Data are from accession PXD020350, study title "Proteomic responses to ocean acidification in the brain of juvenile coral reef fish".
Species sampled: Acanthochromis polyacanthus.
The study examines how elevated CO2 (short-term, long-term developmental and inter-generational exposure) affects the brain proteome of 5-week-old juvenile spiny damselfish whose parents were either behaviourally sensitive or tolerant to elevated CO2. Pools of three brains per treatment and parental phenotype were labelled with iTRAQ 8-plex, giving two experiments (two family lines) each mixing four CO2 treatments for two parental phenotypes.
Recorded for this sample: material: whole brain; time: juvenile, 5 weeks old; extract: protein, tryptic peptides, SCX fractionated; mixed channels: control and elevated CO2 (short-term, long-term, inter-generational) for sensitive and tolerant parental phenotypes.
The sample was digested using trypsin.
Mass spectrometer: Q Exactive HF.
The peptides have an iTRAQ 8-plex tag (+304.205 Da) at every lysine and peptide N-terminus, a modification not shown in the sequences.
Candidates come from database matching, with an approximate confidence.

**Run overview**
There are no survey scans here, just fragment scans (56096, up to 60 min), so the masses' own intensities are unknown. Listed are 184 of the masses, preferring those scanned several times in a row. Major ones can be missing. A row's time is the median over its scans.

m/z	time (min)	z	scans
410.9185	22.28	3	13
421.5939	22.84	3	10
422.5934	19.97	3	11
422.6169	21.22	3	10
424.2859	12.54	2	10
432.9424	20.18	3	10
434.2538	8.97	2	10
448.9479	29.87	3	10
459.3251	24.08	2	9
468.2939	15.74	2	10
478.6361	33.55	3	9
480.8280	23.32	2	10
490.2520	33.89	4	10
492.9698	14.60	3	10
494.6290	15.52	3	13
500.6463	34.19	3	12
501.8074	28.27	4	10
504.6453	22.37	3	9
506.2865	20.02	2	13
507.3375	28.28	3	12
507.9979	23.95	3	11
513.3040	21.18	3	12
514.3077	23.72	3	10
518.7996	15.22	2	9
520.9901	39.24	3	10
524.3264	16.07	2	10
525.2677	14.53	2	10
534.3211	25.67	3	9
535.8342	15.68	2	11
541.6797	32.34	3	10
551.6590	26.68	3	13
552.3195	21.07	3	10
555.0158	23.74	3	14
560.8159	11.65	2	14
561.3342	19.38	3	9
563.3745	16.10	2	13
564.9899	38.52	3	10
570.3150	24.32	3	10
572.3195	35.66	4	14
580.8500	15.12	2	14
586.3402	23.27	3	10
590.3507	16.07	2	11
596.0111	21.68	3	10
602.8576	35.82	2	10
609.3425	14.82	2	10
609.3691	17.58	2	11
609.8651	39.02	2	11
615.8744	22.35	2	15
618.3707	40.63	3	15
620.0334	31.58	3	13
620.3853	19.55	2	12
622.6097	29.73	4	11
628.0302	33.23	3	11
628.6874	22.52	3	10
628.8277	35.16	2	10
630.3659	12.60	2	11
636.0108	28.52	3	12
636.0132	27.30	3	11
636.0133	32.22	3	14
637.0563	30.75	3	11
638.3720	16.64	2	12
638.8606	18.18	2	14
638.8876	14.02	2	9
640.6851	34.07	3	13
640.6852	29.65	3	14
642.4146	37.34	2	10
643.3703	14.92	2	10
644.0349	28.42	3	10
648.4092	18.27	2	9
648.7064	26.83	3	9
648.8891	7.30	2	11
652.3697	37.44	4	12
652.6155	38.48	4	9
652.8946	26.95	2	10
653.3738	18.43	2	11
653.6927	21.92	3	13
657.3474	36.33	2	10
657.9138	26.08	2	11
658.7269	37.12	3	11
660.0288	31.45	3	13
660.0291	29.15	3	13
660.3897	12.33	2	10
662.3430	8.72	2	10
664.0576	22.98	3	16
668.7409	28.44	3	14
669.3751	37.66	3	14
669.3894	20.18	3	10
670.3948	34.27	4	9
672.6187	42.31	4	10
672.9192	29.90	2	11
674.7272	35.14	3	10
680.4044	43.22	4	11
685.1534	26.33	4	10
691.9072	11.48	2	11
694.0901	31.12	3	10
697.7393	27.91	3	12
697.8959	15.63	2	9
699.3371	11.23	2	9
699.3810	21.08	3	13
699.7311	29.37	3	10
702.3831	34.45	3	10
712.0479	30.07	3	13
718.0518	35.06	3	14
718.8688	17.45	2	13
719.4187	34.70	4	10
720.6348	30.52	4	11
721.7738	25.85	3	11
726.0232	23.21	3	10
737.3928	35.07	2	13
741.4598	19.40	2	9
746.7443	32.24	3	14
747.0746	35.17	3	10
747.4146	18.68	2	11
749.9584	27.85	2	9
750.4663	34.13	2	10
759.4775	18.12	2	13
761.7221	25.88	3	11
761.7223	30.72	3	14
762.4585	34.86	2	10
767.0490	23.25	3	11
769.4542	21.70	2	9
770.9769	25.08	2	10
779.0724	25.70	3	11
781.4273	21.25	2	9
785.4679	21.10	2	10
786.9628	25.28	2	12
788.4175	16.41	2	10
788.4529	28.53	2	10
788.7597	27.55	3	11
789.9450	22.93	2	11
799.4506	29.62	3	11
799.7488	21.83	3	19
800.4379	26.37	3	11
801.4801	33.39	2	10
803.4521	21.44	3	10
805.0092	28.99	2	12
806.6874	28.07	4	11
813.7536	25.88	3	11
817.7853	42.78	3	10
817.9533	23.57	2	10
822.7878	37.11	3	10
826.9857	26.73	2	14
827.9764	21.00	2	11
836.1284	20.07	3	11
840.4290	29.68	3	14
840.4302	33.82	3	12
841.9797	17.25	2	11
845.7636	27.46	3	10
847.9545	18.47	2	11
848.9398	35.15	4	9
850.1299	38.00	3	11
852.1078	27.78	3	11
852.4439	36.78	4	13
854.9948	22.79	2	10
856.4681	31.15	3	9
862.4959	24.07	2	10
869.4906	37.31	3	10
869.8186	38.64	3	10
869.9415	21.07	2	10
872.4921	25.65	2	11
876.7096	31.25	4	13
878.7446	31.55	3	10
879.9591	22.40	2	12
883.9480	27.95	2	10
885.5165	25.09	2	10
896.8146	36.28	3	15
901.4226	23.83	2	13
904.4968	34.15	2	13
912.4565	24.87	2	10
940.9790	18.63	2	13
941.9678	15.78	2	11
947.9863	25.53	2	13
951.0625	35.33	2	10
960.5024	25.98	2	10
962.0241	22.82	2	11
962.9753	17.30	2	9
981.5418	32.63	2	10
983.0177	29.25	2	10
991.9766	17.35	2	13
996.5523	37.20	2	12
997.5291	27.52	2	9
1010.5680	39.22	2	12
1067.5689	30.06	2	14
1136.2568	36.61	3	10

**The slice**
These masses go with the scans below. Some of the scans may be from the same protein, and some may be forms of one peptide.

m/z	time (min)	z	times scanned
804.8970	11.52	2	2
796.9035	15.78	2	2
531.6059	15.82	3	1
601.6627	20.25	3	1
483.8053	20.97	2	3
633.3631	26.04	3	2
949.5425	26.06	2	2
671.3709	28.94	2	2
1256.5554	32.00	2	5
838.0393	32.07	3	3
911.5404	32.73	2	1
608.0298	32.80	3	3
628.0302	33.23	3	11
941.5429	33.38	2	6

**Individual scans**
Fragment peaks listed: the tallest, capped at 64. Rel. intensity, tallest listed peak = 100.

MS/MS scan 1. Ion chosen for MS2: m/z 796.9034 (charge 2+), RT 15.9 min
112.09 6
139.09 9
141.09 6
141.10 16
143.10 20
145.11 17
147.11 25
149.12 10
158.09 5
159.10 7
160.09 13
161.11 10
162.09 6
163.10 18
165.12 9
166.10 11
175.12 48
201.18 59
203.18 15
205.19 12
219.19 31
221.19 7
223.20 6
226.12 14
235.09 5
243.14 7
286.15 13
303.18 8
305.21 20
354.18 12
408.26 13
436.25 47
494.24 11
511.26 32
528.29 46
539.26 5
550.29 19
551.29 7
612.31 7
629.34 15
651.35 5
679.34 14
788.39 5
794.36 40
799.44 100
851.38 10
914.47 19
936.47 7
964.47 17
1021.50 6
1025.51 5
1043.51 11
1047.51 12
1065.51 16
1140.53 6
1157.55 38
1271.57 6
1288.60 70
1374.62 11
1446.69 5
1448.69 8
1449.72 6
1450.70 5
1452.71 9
Likeliest peptide: MNEDGLTPQQR (prob. 0.99)
Matched peaks:
| m/z | ion |
|---|---|
| 175.12 | y1 |
| 303.18 | y2 |
| 528.29 | y4 |
| 629.34 | y5 |
| 799.44 | y7 |
| 914.47 | y8 |
| 1043.51 | y9 |
| 1157.55 | y10 |
| 436.25 | b1 |
| 550.29 | b2 |
| 679.34 | b3 |
| 794.36 | b4 |
| 851.38 | b5 |
| 964.47 | b6 |
| 1065.51 | b7 |
| 158.09 | y1-NH3 |
| 286.15 | y2-NH3 |
| 511.26 | y4-NH3 |
| 612.31 | y5-NH3 |
| 1025.51 | y9-H2O |
| 1140.53 | y10-NH3 |
| 1047.51 | b7-H2O |
| 408.26 | a1 |
| 651.35 | a3 |
| 936.47 | a6 |
| 788.39 | precursor-NH3++ |
| 226.12 | int PQ |
| 354.18 | int PQQ |
| 112.09 | immonium R-NH3 |
| 305.21 | intact tag |

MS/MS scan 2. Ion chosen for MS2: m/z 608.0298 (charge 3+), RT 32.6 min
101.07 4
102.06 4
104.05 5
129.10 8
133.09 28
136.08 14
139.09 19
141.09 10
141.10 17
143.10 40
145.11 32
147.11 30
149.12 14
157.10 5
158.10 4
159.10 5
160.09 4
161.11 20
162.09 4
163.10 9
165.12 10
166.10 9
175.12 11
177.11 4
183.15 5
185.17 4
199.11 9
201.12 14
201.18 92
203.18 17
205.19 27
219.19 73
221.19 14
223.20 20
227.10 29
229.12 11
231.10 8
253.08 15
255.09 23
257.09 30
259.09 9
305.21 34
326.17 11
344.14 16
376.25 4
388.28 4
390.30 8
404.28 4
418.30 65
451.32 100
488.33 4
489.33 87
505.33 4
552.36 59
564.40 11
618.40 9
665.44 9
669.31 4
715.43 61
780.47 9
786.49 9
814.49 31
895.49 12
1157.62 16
Likeliest peptide: LAPEVLDDLTK (prob. 0.99)
Matched peaks:
| m/z | ion |
|---|---|
| 451.32 | y1 |
| 552.36 | y2 |
| 665.44 | y3 |
| 780.47 | y4 |
| 895.49 | y5 |
| 418.30 | b1 |
| 489.33 | b2 |
| 715.43 | b4 |
| 814.49 | b5 |
| 1157.62 | b8 |
| 390.30 | a1 |
| 786.49 | a5 |
| 326.17 | int PEV |
| 344.14 | int LDD |
| 102.06 | immonium E |
| 305.21 | intact tag |

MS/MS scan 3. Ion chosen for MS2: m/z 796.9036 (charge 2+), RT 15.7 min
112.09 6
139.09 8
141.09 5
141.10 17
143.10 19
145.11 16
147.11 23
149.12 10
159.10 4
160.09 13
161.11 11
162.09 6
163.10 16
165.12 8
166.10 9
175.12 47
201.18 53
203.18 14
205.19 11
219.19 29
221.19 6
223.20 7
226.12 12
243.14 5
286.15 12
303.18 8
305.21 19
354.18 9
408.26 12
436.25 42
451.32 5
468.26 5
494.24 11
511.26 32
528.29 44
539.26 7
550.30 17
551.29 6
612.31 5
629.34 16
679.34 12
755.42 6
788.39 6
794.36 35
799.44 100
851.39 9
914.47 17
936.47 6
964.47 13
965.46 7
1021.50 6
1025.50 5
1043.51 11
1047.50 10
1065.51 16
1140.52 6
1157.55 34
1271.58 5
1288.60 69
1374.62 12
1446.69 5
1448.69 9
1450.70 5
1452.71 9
The same precursor as scan 1 and at about the same time. Recurring here: scan 1's y1, y2, y4, y5, y7, y8, y9 and y10.
Likeliest peptide: MNEDGLTPQQR (prob. 0.99)
Matched peaks:
| m/z | ion |
|---|---|
| 175.12 | y1 |
| 303.18 | y2 |
| 528.29 | y4 |
| 629.34 | y5 |
| 799.44 | y7 |
| 914.47 | y8 |
| 1043.51 | y9 |
| 1157.55 | y10 |
| 436.25 | b1 |
| 550.30 | b2 |
| 679.34 | b3 |
| 794.36 | b4 |
| 851.39 | b5 |
| 964.47 | b6 |
| 1065.51 | b7 |
| 286.15 | y2-NH3 |
| 511.26 | y4-NH3 |
| 612.31 | y5-NH3 |
| 1025.50 | y9-H2O |
| 1140.52 | y10-NH3 |
| 1047.50 | b7-H2O |
| 408.26 | a1 |
| 936.47 | a6 |
| 788.39 | precursor-NH3++ |
| 226.12 | int PQ |
| 354.18 | int PQQ |
| 112.09 | immonium R-NH3 |
| 305.21 | intact tag |

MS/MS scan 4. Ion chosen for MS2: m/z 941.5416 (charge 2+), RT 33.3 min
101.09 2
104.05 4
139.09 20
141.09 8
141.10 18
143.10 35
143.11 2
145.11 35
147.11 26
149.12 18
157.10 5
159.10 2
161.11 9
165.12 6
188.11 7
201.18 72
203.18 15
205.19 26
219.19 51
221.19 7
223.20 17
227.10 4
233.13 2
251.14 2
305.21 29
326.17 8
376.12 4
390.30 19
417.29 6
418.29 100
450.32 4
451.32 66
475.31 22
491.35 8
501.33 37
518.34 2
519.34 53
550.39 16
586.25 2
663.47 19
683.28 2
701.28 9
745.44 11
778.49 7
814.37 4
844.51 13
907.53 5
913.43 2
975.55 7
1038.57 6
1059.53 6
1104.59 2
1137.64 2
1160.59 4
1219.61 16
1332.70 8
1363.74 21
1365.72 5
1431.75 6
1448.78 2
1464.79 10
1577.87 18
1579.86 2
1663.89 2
Likeliest peptide: LTPEVMEDLVK (prob. 0.99)
Matched peaks:
| m/z | ion |
|---|---|
| 451.32 | y1 |
| 550.39 | y2 |
| 663.47 | y3 |
| 778.49 | y4 |
| 907.53 | y5 |
| 1038.57 | y6 |
| 1137.64 | y7 |
| 1363.74 | y9 |
| 1464.79 | y10 |
| 418.29 | b1 |
| 519.34 | b2 |
| 745.44 | b4 |
| 844.51 | b5 |
| 975.55 | b6 |
| 1104.59 | b7 |
| 1219.61 | b8 |
| 1332.70 | b9 |
| 1431.75 | b10 |
| 501.33 | b2-H2O |
| 390.30 | a1 |
| 491.35 | a2 |
| 227.10 | int PE |
| 326.17 | int PEV |
| 376.12 | int MED |
| 586.25 | int PEVME |
| 701.28 | int PEVMED |
| 104.05 | immonium M |
| 305.21 | intact tag |

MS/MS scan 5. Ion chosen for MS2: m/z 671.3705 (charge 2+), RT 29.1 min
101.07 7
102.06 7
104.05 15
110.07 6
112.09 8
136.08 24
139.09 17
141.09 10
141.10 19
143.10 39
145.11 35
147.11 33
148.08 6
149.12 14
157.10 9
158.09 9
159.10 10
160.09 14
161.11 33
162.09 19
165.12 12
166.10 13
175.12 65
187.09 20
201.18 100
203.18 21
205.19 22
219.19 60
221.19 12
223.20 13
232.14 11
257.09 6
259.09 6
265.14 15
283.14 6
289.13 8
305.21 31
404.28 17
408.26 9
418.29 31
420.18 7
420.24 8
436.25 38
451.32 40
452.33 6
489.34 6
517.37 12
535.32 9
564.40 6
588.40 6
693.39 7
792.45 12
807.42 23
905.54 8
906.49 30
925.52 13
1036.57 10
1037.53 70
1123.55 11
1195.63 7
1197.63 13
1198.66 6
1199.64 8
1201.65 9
Likeliest peptide: MVGTVIMMR (prob. 0.99)
Matched peaks:
| m/z | ion |
|---|---|
| 175.12 | y1 |
| 807.42 | y7 |
| 906.49 | y8 |
| 436.25 | b1 |
| 535.32 | b2 |
| 693.39 | b4 |
| 792.45 | b5 |
| 905.54 | b6 |
| 1036.57 | b7 |
| 158.09 | y1-NH3 |
| 289.13 | y2-NH3 |
| 420.18 | y3-NH3 |
| 408.26 | a1 |
| 104.05 | immonium M |
| 112.09 | immonium R-NH3 |
| 305.21 | intact tag |

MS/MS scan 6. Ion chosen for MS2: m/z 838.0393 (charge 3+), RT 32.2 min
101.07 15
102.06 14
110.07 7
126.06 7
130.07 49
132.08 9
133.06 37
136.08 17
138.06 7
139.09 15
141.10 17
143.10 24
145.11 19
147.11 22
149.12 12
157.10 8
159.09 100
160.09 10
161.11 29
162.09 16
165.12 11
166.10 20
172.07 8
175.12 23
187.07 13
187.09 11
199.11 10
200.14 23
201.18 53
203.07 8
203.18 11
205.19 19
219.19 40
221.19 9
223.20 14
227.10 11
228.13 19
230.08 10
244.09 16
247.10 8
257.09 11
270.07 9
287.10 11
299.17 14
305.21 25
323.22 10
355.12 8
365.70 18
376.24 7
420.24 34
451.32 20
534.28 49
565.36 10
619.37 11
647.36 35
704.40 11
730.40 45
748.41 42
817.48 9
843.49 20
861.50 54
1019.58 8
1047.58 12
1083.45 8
Likeliest peptide: DNLTLWTSDQQDDEGGEGNN (prob. 0.90)
Matched peaks:
| m/z | ion |
|---|---|
| 133.06 | y1 |
| 247.10 | y2 |
| 420.24 | b1 |
| 534.28 | b2 |
| 647.36 | b3 |
| 748.41 | b4 |
| 861.50 | b5 |
| 1047.58 | b6 |
| 230.08 | y2-NH3 |
| 287.10 | y3-NH3 |
| 730.40 | b4-H2O |
| 843.49 | b5-H2O |
| 619.37 | a3 |
| 1019.58 | a6 |
| 244.09 | int EGG |
| 101.07 | immonium Q |
| 102.06 | immonium E |
| 159.09 | immonium W |
| 305.21 | intact tag |

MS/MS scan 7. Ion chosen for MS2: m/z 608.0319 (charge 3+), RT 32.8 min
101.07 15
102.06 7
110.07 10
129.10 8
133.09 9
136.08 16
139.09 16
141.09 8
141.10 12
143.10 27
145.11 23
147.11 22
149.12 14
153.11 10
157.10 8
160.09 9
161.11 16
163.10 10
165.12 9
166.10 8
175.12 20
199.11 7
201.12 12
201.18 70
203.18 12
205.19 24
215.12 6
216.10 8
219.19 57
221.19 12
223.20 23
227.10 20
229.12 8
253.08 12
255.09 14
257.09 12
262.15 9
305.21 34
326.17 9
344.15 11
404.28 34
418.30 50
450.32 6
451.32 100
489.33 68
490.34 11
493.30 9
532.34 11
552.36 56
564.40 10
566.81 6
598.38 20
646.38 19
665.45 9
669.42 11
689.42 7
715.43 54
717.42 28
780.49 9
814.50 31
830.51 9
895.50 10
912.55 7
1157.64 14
The same precursor as scan 2 and at about the same time. Shared peaks include that scan's b2, b4, b5, b8, y1, y2, y3 and y5.
Likeliest peptide: LAPEVLDDLTK (prob. 0.99)
Matched peaks:
| m/z | ion |
|---|---|
| 451.32 | y1 |
| 552.36 | y2 |
| 665.45 | y3 |
| 895.50 | y5 |
| 418.30 | b1 |
| 489.33 | b2 |
| 715.43 | b4 |
| 814.50 | b5 |
| 1157.64 | b8 |
| 326.17 | int PEV |
| 344.15 | int LDD |
| 102.06 | immonium E |
| 305.21 | intact tag |

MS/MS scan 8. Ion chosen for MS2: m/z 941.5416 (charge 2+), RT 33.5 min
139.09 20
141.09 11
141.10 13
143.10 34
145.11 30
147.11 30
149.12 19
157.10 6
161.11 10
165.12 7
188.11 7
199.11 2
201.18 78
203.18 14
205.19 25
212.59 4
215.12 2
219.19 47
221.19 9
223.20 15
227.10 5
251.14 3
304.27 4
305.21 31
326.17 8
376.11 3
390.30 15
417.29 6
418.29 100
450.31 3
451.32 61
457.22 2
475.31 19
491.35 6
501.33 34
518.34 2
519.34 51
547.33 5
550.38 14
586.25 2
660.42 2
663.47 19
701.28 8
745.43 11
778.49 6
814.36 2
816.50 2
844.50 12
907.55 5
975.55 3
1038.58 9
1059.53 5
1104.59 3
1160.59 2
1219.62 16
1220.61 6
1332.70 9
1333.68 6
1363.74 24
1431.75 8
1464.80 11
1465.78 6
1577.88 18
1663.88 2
The same precursor as scan 4 and at about the same time. The peaks in common include scan 4's y1, y2, y3, y4, y5, y6, y9 and y10.
Likeliest peptide: LTPEVMEDLVK (prob. 0.99)
Matched peaks:
| m/z | ion |
|---|---|
| 451.32 | y1 |
| 550.38 | y2 |
| 663.47 | y3 |
| 778.49 | y4 |
| 907.55 | y5 |
| 1038.58 | y6 |
| 1363.74 | y9 |
| 1464.80 | y10 |
| 418.29 | b1 |
| 519.34 | b2 |
| 745.43 | b4 |
| 844.50 | b5 |
| 975.55 | b6 |
| 1104.59 | b7 |
| 1219.62 | b8 |
| 1332.70 | b9 |
| 1431.75 | b10 |
| 501.33 | b2-H2O |
| 390.30 | a1 |
| 491.35 | a2 |
| 199.11 | int TP |
| 227.10 | int PE |
| 326.17 | int PEV |
| 376.11 | int MED |
| 586.25 | int PEVME |
| 701.28 | int PEVMED |
| 305.21 | intact tag |

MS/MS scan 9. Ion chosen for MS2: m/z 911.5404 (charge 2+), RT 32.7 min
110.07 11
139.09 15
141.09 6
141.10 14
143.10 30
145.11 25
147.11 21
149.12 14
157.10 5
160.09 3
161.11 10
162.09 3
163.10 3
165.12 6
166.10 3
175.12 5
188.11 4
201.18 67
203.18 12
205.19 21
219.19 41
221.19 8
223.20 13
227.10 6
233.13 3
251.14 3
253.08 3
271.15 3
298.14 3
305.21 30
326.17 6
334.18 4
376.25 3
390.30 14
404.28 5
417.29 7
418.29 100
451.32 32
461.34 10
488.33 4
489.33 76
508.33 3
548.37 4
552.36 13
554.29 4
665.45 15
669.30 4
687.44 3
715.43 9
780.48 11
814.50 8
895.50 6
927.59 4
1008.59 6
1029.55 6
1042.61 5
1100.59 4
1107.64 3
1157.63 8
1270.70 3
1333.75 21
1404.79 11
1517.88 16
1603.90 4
Same neutral mass as scan 2, in a different charge state and at about the same time. The peaks in common include scan 2's b4, b5, b8, y1, y2, y3, y4 and y5.
Likeliest peptide: LAPEVLDDLTK (prob. 0.99)
Matched peaks:
| m/z | ion |
|---|---|
| 451.32 | y1 |
| 552.36 | y2 |
| 665.45 | y3 |
| 780.48 | y4 |
| 895.50 | y5 |
| 1008.59 | y6 |
| 1333.75 | y9 |
| 1404.79 | y10 |
| 418.29 | b1 |
| 489.33 | b2 |
| 715.43 | b4 |
| 814.50 | b5 |
| 927.59 | b6 |
| 1042.61 | b7 |
| 1157.63 | b8 |
| 1270.70 | b9 |
| 390.30 | a1 |
| 461.34 | a2 |
| 687.44 | a4 |
| 227.10 | int PE |
| 298.14 | int APE |
| 326.17 | int PEV |
| 669.30 | int PEVLDD |
| 305.21 | intact tag |

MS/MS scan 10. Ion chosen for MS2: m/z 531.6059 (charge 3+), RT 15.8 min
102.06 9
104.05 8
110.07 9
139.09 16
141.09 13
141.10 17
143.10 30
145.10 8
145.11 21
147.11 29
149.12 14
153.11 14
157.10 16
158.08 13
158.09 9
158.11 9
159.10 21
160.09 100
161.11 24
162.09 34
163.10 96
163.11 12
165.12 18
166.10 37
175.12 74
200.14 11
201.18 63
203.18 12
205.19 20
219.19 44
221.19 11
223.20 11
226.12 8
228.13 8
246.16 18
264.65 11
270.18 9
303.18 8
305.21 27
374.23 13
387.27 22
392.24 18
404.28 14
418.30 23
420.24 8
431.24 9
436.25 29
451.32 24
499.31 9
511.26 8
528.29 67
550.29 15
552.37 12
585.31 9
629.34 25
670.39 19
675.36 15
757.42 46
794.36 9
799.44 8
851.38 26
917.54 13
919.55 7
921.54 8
The same neutral mass as scan 3, in a different charge state and at about the same time. Shared peaks include that scan's b2, b4, b5, y1, y2, y4, y5 and y7.
Likeliest peptide: MNEDGLTPQQR (prob. 0.99)
Matched peaks:
| m/z | ion |
|---|---|
| 175.12 | y1 |
| 303.18 | y2 |
| 431.24 | y3 |
| 528.29 | y4 |
| 264.65 | y4++ |
| 629.34 | y5 |
| 799.44 | y7 |
| 436.25 | b1 |
| 550.29 | b2 |
| 794.36 | b4 |
| 851.38 | b5 |
| 158.09 | y1-NH3 |
| 511.26 | y4-NH3 |
| 102.06 | immonium E |
| 104.05 | immonium M |
| 305.21 | intact tag |

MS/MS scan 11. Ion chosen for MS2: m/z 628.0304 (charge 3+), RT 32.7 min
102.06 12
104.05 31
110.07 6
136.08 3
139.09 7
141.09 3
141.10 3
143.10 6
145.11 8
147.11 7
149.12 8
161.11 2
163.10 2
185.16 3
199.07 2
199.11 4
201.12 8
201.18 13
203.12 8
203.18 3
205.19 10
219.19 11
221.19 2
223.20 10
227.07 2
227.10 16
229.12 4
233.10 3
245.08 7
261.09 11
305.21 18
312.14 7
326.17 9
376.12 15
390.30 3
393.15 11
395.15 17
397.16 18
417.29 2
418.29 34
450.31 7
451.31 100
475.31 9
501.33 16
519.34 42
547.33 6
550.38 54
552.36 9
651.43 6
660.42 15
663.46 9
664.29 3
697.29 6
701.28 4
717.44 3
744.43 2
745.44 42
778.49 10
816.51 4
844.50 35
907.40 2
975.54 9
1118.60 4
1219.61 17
The same neutral mass as scan 4, at another charge. The peaks in common include that scan's b4, b5, b6, b8, y1, y2, y3 and y4.
Likeliest peptide: LTPEVMEDLVK (prob. 0.99)
Matched peaks:
| m/z | ion |
|---|---|
| 451.31 | y1 |
| 550.38 | y2 |
| 663.46 | y3 |
| 778.49 | y4 |
| 418.29 | b1 |
| 519.34 | b2 |
| 745.44 | b4 |
| 844.50 | b5 |
| 975.54 | b6 |
| 1219.61 | b8 |
| 501.33 | b2-H2O |
| 390.30 | a1 |
| 717.44 | a4 |
| 816.51 | a5 |
| 199.11 | int TP |
| 201.12 | int EV-CO |
| 227.07 | int ED-H2O |
| 229.12 | int EV |
| 233.10 | int ME-CO |
| 245.08 | int ED |
| 261.09 | int ME |
| 326.17 | int PEV |
| 376.12 | int MED |
| 701.28 | int PEVMED |
| 102.06 | immonium E |
| 104.05 | immonium M |
| 305.21 | intact tag |

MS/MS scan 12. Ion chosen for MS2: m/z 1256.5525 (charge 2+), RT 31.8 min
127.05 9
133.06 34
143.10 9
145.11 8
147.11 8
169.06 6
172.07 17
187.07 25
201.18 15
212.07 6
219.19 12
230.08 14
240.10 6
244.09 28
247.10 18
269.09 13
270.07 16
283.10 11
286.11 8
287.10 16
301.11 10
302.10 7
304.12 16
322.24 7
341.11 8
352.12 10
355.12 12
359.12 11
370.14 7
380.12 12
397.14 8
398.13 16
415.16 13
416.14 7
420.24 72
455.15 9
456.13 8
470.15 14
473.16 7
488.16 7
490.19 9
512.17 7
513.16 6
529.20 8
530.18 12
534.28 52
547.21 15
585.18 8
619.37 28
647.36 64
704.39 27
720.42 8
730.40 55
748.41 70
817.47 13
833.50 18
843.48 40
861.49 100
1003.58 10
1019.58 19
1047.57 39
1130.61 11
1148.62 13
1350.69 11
Same neutral mass as scan 6, at another charge and at about the same time. Shared peaks include that scan's b1, b2, b3, b4, b5, b6, y1 and y2.
Likeliest peptide: DNLTLWTSDQQDDEGGEGNN (prob. 0.99)
Matched peaks:
| m/z | ion |
|---|---|
| 133.06 | y1 |
| 247.10 | y2 |
| 304.12 | y3 |
| 490.19 | y5 |
| 547.21 | y6 |
| 420.24 | b1 |
| 534.28 | b2 |
| 647.36 | b3 |
| 748.41 | b4 |
| 861.49 | b5 |
| 1047.57 | b6 |
| 1148.62 | b7 |
| 1350.69 | b9 |
| 230.08 | y2-NH3 |
| 286.11 | y3-H2O |
| 287.10 | y3-NH3 |
| 415.16 | y4-H2O |
| 416.14 | y4-NH3 |
| 473.16 | y5-NH3 |
| 529.20 | y6-H2O |
| 530.18 | y6-NH3 |
| 730.40 | b4-H2O |
| 843.48 | b5-H2O |
| 1130.61 | b7-H2O |
| 619.37 | a3 |
| 720.42 | a4 |
| 833.50 | a5 |
| 1019.58 | a6 |
| 169.06 | int EG-H2O |
| 172.07 | int GN |
| 187.07 | int EG |
| 244.09 | int DQ |
| 283.10 | int EGN-H2O |
| 301.11 | int EGN |
| 302.10 | int DEG |
| 359.12 | int QDD |
| 488.16 | int QDDE |

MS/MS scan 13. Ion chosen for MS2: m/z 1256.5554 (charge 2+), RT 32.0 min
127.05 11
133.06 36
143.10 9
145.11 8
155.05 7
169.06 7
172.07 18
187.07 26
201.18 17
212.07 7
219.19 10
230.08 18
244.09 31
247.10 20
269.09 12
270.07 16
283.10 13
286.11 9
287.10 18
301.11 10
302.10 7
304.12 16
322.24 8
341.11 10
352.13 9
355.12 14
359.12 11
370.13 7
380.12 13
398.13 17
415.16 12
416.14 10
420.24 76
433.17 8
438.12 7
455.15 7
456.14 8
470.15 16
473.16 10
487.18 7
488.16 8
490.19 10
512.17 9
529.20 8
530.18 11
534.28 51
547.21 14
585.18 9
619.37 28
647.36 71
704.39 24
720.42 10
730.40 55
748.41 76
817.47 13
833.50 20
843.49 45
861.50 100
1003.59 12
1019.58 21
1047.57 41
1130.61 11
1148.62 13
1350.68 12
The same neutral mass as scan 6, in a different charge state and at about the same time. Shared peaks include that scan's b1, b2, b3, b4, b5, b6, y1 and y2.
Likeliest peptide: DNLTLWTSDQQDDEGGEGNN (prob. 0.99)
Matched peaks:
| m/z | ion |
|---|---|
| 133.06 | y1 |
| 247.10 | y2 |
| 304.12 | y3 |
| 433.17 | y4 |
| 490.19 | y5 |
| 547.21 | y6 |
| 420.24 | b1 |
| 534.28 | b2 |
| 647.36 | b3 |
| 748.41 | b4 |
| 861.50 | b5 |
| 1047.57 | b6 |
| 1148.62 | b7 |
| 1350.68 | b9 |
| 230.08 | y2-NH3 |
| 286.11 | y3-H2O |
| 287.10 | y3-NH3 |
| 415.16 | y4-H2O |
| 416.14 | y4-NH3 |
| 473.16 | y5-NH3 |
| 529.20 | y6-H2O |
| 530.18 | y6-NH3 |
| 730.40 | b4-H2O |
| 843.49 | b5-H2O |
| 1130.61 | b7-H2O |
| 619.37 | a3 |
| 720.42 | a4 |
| 833.50 | a5 |
| 1019.58 | a6 |
| 169.06 | int EG-H2O |
| 172.07 | int GN |
| 187.07 | int EG |
| 244.09 | int DQ |
| 283.10 | int EGN-H2O |
| 301.11 | int EGN |
| 302.10 | int DEG |
| 359.12 | int QDD |
| 487.18 | int DQQD |
| 488.16 | int QDDE |

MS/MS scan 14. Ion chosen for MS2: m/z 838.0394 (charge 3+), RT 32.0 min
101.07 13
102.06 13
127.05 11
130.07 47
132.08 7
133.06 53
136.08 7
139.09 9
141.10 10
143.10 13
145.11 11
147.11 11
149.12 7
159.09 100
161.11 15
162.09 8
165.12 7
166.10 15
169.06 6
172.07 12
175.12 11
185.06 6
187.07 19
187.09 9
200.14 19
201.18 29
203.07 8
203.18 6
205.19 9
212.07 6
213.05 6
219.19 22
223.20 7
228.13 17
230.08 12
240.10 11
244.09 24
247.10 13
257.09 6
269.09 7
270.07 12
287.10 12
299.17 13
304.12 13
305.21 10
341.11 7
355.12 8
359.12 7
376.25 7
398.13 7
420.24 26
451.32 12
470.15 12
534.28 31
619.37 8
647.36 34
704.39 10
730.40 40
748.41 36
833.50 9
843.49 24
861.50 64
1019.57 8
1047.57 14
The same neutral mass as scan 13, in a different charge state and at about the same time. Shared peaks include that scan's b2, b3, b4, b5, b6, y1, y2 and y3.
Likeliest peptide: DNLTLWTSDQQDDEGGEGNN (prob. 0.90)
Matched peaks:
| m/z | ion |
|---|---|
| 133.06 | y1 |
| 247.10 | y2 |
| 304.12 | y3 |
| 420.24 | b1 |
| 534.28 | b2 |
| 647.36 | b3 |
| 748.41 | b4 |
| 861.50 | b5 |
| 1047.57 | b6 |
| 230.08 | y2-NH3 |
| 287.10 | y3-NH3 |
| 730.40 | b4-H2O |
| 843.49 | b5-H2O |
| 619.37 | a3 |
| 833.50 | a5 |
| 169.06 | int EG-H2O |
| 172.07 | int GN |
| 185.06 | int SD-H2O |
| 187.07 | int EG |
| 200.14 | int NL-CO |
| 203.07 | int SD |
| 228.13 | int NL |
| 244.09 | int DQ |
| 359.12 | int QDD |
| 101.07 | immonium Q |
| 102.06 | immonium E |
| 159.09 | immonium W |
| 305.21 | intact tag |

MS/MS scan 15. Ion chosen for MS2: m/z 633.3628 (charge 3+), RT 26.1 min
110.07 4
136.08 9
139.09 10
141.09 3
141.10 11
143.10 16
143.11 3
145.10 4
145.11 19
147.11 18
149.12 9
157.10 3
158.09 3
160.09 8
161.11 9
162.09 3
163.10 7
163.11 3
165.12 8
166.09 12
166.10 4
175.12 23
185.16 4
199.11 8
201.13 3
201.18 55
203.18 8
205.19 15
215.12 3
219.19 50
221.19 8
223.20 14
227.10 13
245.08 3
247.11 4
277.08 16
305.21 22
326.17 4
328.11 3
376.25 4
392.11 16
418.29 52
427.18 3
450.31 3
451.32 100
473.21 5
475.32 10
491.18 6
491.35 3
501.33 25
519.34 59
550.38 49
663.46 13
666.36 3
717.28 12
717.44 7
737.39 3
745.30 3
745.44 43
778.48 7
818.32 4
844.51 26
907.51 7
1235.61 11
Compared with scan 11, the neutral mass is about 16.00 Da heavier. The peaks in common include scan 11's b1, b2, b4, b5, y1, y2 and y3. Shifted by that mass: that scan's b8 to 1235.61.
Likeliest peptide: LTPEVM[+15.9949]EDLVK (prob. 0.99)
Matched peaks:
| m/z | ion |
|---|---|
| 451.32 | y1 |
| 550.38 | y2 |
| 663.46 | y3 |
| 418.29 | b1 |
| 519.34 | b2 |
| 745.44 | b4 |
| 844.51 | b5 |
| 1235.61 | b8 |
| 501.33 | b2-H2O |
| 491.35 | a2 |
| 717.44 | a4 |
| 199.11 | int TP |
| 227.10 | int PE |
| 245.08 | int ED |
| 247.11 | int VM[+15.9949] |
| 277.08 | int M[+15.9949]E |
| 326.17 | int PEV |
| 392.11 | int M[+15.9949]ED |
| 473.21 | int PEVM[+15.9949] |
| 491.18 | int VM[+15.9949]ED |
| 717.28 | int PEVM[+15.9949]ED |
| 305.21 | intact tag |

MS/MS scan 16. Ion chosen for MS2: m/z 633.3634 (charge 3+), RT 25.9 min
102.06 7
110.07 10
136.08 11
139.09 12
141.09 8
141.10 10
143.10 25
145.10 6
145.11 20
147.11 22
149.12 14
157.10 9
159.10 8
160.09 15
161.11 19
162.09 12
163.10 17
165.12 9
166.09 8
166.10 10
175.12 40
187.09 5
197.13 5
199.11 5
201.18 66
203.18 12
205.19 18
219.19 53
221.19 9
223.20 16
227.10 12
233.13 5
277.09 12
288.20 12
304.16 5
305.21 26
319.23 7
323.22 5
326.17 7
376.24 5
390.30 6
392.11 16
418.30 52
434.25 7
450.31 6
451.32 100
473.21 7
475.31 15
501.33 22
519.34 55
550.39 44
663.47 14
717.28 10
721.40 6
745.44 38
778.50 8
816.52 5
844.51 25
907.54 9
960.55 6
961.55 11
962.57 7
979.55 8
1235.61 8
Same precursor as scan 15 and at about the same time. Recurring here: that scan's b1, b2, b4, b5, b8, y1, y2 and y3.
Likeliest peptide: LTPEVM[+15.9949]EDLVK (prob. 0.99)
Matched peaks:
| m/z | ion |
|---|---|
| 451.32 | y1 |
| 550.39 | y2 |
| 663.47 | y3 |
| 778.50 | y4 |
| 907.54 | y5 |
| 418.30 | b1 |
| 519.34 | b2 |
| 745.44 | b4 |
| 844.51 | b5 |
| 1235.61 | b8 |
| 501.33 | b2-H2O |
| 390.30 | a1 |
| 816.52 | a5 |
| 326.17 | int PEV |
| 392.11 | int M[+15.9949]ED |
| 473.21 | int PEVM[+15.9949] |
| 717.28 | int PEVM[+15.9949]ED |
| 102.06 | immonium E |
| 305.21 | intact tag |

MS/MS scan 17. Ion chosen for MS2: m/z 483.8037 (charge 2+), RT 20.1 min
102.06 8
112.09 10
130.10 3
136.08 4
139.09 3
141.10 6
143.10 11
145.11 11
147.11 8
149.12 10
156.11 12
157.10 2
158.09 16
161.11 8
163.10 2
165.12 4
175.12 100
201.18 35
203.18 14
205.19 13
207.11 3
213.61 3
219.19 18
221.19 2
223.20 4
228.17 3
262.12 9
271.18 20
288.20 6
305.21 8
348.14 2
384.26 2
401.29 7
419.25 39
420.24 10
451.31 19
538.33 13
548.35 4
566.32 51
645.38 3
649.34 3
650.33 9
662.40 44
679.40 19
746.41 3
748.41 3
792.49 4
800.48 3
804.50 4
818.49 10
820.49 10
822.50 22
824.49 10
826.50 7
Likeliest peptide: unknown

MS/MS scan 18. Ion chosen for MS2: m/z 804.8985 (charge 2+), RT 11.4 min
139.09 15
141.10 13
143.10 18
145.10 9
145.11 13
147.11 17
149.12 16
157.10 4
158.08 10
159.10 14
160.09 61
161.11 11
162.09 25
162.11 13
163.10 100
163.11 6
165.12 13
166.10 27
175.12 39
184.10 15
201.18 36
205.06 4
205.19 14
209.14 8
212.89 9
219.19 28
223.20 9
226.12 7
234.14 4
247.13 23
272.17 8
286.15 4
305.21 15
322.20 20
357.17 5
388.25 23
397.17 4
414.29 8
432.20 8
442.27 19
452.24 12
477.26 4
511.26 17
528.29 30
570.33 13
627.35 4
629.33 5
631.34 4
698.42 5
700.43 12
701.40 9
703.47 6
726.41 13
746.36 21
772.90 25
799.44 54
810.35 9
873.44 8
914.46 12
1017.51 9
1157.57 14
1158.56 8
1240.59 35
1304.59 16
Compared with scan 10, this peptide measures about 15.99 Da heavier. Shared peaks include scan 10's y1, y4, y5 and y7. Moved by the same mass: scan 10's b1 to 452.24, b4 to 810.35.
Likeliest peptide: M[+15.9949]NEDGLTPQQR (prob. 0.99)
Matched peaks:
| m/z | ion |
|---|---|
| 175.12 | y1 |
| 528.29 | y4 |
| 629.33 | y5 |
| 799.44 | y7 |
| 914.46 | y8 |
| 1157.57 | y10 |
| 452.24 | b1 |
| 810.35 | b4 |
| 286.15 | y2-NH3 |
| 511.26 | y4-NH3 |
| 631.34 | b3-CH4SO |
| 746.36 | b4-CH4SO |
| 1017.51 | b7-CH4SO |
| 772.90 | precursor-CH4SO++ |
| 305.21 | intact tag |

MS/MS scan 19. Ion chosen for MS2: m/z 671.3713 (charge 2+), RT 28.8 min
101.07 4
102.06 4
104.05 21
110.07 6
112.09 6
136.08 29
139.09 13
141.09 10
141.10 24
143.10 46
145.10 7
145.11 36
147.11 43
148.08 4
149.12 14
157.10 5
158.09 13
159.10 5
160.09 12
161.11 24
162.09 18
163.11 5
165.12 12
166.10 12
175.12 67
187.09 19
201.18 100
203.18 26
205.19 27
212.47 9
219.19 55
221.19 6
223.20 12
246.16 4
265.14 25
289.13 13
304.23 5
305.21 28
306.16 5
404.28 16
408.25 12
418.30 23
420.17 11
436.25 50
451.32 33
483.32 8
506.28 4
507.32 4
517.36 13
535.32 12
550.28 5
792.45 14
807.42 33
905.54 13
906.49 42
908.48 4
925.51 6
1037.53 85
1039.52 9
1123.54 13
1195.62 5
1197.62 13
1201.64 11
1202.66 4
Same precursor as scan 5 and at about the same time. Recurring here: scan 5's b1, b2, b5, b6, y1, y7 and y8.
Likeliest peptide: MVGTVIMMR (prob. 0.99)
Matched peaks:
| m/z | ion |
|---|---|
| 175.12 | y1 |
| 306.16 | y2 |
| 550.28 | y4 |
| 807.42 | y7 |
| 906.49 | y8 |
| 436.25 | b1 |
| 535.32 | b2 |
| 792.45 | b5 |
| 905.54 | b6 |
| 158.09 | y1-NH3 |
| 289.13 | y2-NH3 |
| 420.17 | y3-NH3 |
| 408.25 | a1 |
| 507.32 | a2 |
| 104.05 | immonium M |
| 112.09 | immonium R-NH3 |
| 305.21 | intact tag |

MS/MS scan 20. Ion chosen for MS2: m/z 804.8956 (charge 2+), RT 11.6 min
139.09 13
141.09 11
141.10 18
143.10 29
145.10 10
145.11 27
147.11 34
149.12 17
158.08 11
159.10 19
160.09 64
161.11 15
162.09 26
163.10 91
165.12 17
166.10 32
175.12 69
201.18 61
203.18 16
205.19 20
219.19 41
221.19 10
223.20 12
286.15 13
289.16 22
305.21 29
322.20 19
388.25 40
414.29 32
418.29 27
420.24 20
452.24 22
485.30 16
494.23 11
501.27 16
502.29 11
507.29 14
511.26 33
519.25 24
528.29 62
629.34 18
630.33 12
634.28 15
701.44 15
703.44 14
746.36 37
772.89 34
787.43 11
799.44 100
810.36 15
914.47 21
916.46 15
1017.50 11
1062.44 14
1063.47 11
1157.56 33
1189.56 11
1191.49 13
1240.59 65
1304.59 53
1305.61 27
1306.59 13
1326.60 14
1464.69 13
Same precursor as scan 18 and at about the same time. The peaks in common include scan 18's b1, b4, y1, y4, y5, y7, y8 and y10.
Likeliest peptide: M[+15.9949]NEDGLTPQQR (prob. 0.90)
Matched peaks:
| m/z | ion |
|---|---|
| 175.12 | y1 |
| 528.29 | y4 |
| 629.34 | y5 |
| 799.44 | y7 |
| 914.47 | y8 |
| 1157.56 | y10 |
| 452.24 | b1 |
| 810.36 | b4 |
| 286.15 | y2-NH3 |
| 511.26 | y4-NH3 |
| 502.29 | b2-CH4SO |
| 746.36 | b4-CH4SO |
| 305.21 | intact tag |

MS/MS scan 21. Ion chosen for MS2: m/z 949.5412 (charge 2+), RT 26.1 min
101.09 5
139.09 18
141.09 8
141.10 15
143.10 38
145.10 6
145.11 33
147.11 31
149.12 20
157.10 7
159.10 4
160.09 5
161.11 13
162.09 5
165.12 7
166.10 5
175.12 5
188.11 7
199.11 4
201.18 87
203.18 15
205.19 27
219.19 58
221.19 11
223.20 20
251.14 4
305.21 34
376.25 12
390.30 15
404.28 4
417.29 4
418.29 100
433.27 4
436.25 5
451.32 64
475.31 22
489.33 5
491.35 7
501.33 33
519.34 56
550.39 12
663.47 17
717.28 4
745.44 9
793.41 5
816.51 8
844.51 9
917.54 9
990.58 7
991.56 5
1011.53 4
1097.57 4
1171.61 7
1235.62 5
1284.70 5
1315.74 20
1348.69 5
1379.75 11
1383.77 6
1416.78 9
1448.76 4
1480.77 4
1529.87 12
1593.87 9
Same neutral mass as scan 16, at another charge and at about the same time. The peaks in common include scan 16's b1, b2, b4, b5, b8, y1, y2 and y3.
Likeliest peptide: LTPEVM[+15.9949]EDLVK (prob. 0.99)
Matched peaks:
| m/z | ion |
|---|---|
| 451.32 | y1 |
| 550.39 | y2 |
| 663.47 | y3 |
| 1379.75 | y9 |
| 1480.77 | y10 |
| 418.29 | b1 |
| 519.34 | b2 |
| 745.44 | b4 |
| 844.51 | b5 |
| 991.56 | b6 |
| 1235.62 | b8 |
| 1348.69 | b9 |
| 990.58 | y6-CH4SO |
| 1315.74 | y9-CH4SO |
| 1416.78 | y10-CH4SO |
| 501.33 | b2-H2O |
| 1171.61 | b8-CH4SO |
| 1284.70 | b9-CH4SO |
| 1383.77 | b10-CH4SO |
| 390.30 | a1 |
| 491.35 | a2 |
| 816.51 | a5 |
| 917.54 | precursor-CH4SO++ |
| 717.28 | int PEVM[+15.9949]ED |
| 305.21 | intact tag |

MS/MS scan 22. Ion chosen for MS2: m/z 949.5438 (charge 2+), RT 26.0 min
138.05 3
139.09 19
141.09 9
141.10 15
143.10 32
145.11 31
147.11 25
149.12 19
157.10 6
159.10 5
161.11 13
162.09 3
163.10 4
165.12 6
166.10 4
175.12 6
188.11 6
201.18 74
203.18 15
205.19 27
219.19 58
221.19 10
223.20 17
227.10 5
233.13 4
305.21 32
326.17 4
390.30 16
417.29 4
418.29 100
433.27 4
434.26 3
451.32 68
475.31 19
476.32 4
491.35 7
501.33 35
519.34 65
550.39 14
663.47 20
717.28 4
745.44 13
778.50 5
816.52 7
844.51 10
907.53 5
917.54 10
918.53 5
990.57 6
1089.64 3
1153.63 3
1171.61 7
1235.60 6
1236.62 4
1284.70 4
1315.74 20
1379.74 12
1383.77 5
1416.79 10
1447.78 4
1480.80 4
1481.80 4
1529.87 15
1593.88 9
The same neutral mass as scan 16, in a different charge state and at about the same time. Shared peaks include that scan's b4, b5, b8, y1, y2, y3, y4 and y5.
Likeliest peptide: LTPEVM[+15.9949]EDLVK (prob. 0.99)
Matched peaks:
| m/z | ion |
|---|---|
| 451.32 | y1 |
| 550.39 | y2 |
| 663.47 | y3 |
| 778.50 | y4 |
| 907.53 | y5 |
| 1153.63 | y7 |
| 1379.74 | y9 |
| 1480.80 | y10 |
| 418.29 | b1 |
| 519.34 | b2 |
| 745.44 | b4 |
| 844.51 | b5 |
| 1235.60 | b8 |
| 1447.78 | b10 |
| 990.57 | y6-CH4SO |
| 1089.64 | y7-CH4SO |
| 1315.74 | y9-CH4SO |
| 1416.79 | y10-CH4SO |
| 501.33 | b2-H2O |
| 1171.61 | b8-CH4SO |
| 390.30 | a1 |
| 491.35 | a2 |
| 816.52 | a5 |
| 917.54 | precursor-CH4SO++ |
| 326.17 | int PEV |
| 305.21 | intact tag |
| 1481.80 | y10 iso1 |

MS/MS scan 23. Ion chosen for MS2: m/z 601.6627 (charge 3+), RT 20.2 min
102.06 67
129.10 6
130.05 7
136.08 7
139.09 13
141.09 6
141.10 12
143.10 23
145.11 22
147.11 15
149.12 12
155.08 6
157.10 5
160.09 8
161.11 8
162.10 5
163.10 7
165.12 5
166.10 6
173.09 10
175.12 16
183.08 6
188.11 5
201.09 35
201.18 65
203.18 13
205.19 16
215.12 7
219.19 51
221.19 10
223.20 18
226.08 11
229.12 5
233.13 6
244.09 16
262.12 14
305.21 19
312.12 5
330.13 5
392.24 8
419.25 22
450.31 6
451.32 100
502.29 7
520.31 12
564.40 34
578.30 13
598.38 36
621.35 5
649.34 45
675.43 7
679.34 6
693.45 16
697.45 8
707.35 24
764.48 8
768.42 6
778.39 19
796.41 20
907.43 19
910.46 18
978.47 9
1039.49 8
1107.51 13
Likeliest peptide: NTEFNEAELK (prob. 0.99)
Matched peaks:
| m/z | ion |
|---|---|
| 451.32 | y1 |
| 564.40 | y2 |
| 693.45 | y3 |
| 764.48 | y4 |
| 419.25 | b1 |
| 520.31 | b2 |
| 649.34 | b3 |
| 796.41 | b4 |
| 910.46 | b5 |
| 1039.49 | b6 |
| 675.43 | y3-H2O |
| 502.29 | b2-H2O |
| 778.39 | b4-H2O |
| 621.35 | a3 |
| 768.42 | a4 |
| 312.12 | int EAE-H2O |
| 330.13 | int EAE |
| 102.06 | immonium E |
| 305.21 | intact tag |
Likely also present: SGEEAEAEVFK, charge 3, m/z 601.99; its peaks: y2 598.38, y3 697.45, b4 707.35, b6 907.43, b7 978.47, b8 1107.51

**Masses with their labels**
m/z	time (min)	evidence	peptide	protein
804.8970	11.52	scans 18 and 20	M[+15.9949]NEDGLTPQQR	a variant or close relative of Visinin-like protein 1 (A0A3Q1GUI0)
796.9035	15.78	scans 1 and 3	MNEDGLTPQQR	a variant or close relative of Visinin-like protein 1 (A0A3Q1GUI0)
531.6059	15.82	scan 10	MNEDGLTPQQR	a variant or close relative of Visinin-like protein 1 (A0A3Q1GUI0)
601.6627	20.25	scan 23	NTEFNEAELK	a variant or close relative of Visinin-like protein 1 (A0A3Q1GUI0)
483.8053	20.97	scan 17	unknown	-
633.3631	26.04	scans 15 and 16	LTPEVM[+15.9949]EDLVK	Visinin-like protein 1 (A0A3Q1GUI0)
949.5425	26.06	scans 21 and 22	LTPEVM[+15.9949]EDLVK	Visinin-like protein 1 (A0A3Q1GUI0)
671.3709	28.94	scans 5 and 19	MVGTVIMMR	a variant or close relative of Visinin-like protein 1 (A0A3Q1GUI0)
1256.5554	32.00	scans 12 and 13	DNLTLWTSDQQDDEGGEGNN	3-monooxygenase/tryptophan 5-monooxygenase activation protein, gamma polypeptide 2 (A0A3Q1GPI7)
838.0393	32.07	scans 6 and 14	DNLTLWTSDQQDDEGGEGNN	3-monooxygenase/tryptophan 5-monooxygenase activation protein, gamma polypeptide 2 (A0A3Q1GPI7)
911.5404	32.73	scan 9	LAPEVLDDLTK	a variant or close relative of Visinin-like protein 1 (A0A3Q1GUI0)
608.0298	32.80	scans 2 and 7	LAPEVLDDLTK	a variant or close relative of Visinin-like protein 1 (A0A3Q1GUI0)
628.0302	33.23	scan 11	LTPEVMEDLVK	Visinin-like protein 1 (A0A3Q1GUI0)
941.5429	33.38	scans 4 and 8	LTPEVMEDLVK	Visinin-like protein 1 (A0A3Q1GUI0)

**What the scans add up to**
- Scans 1, 2, 3, 4, 5, 7, 8, 9, 10, 11, 15, 16, 18, 19, 20, 21, 22 and 23: 5 peptides of Visinin-like protein 1 (A0A3Q1GUI0) or of its close relatives.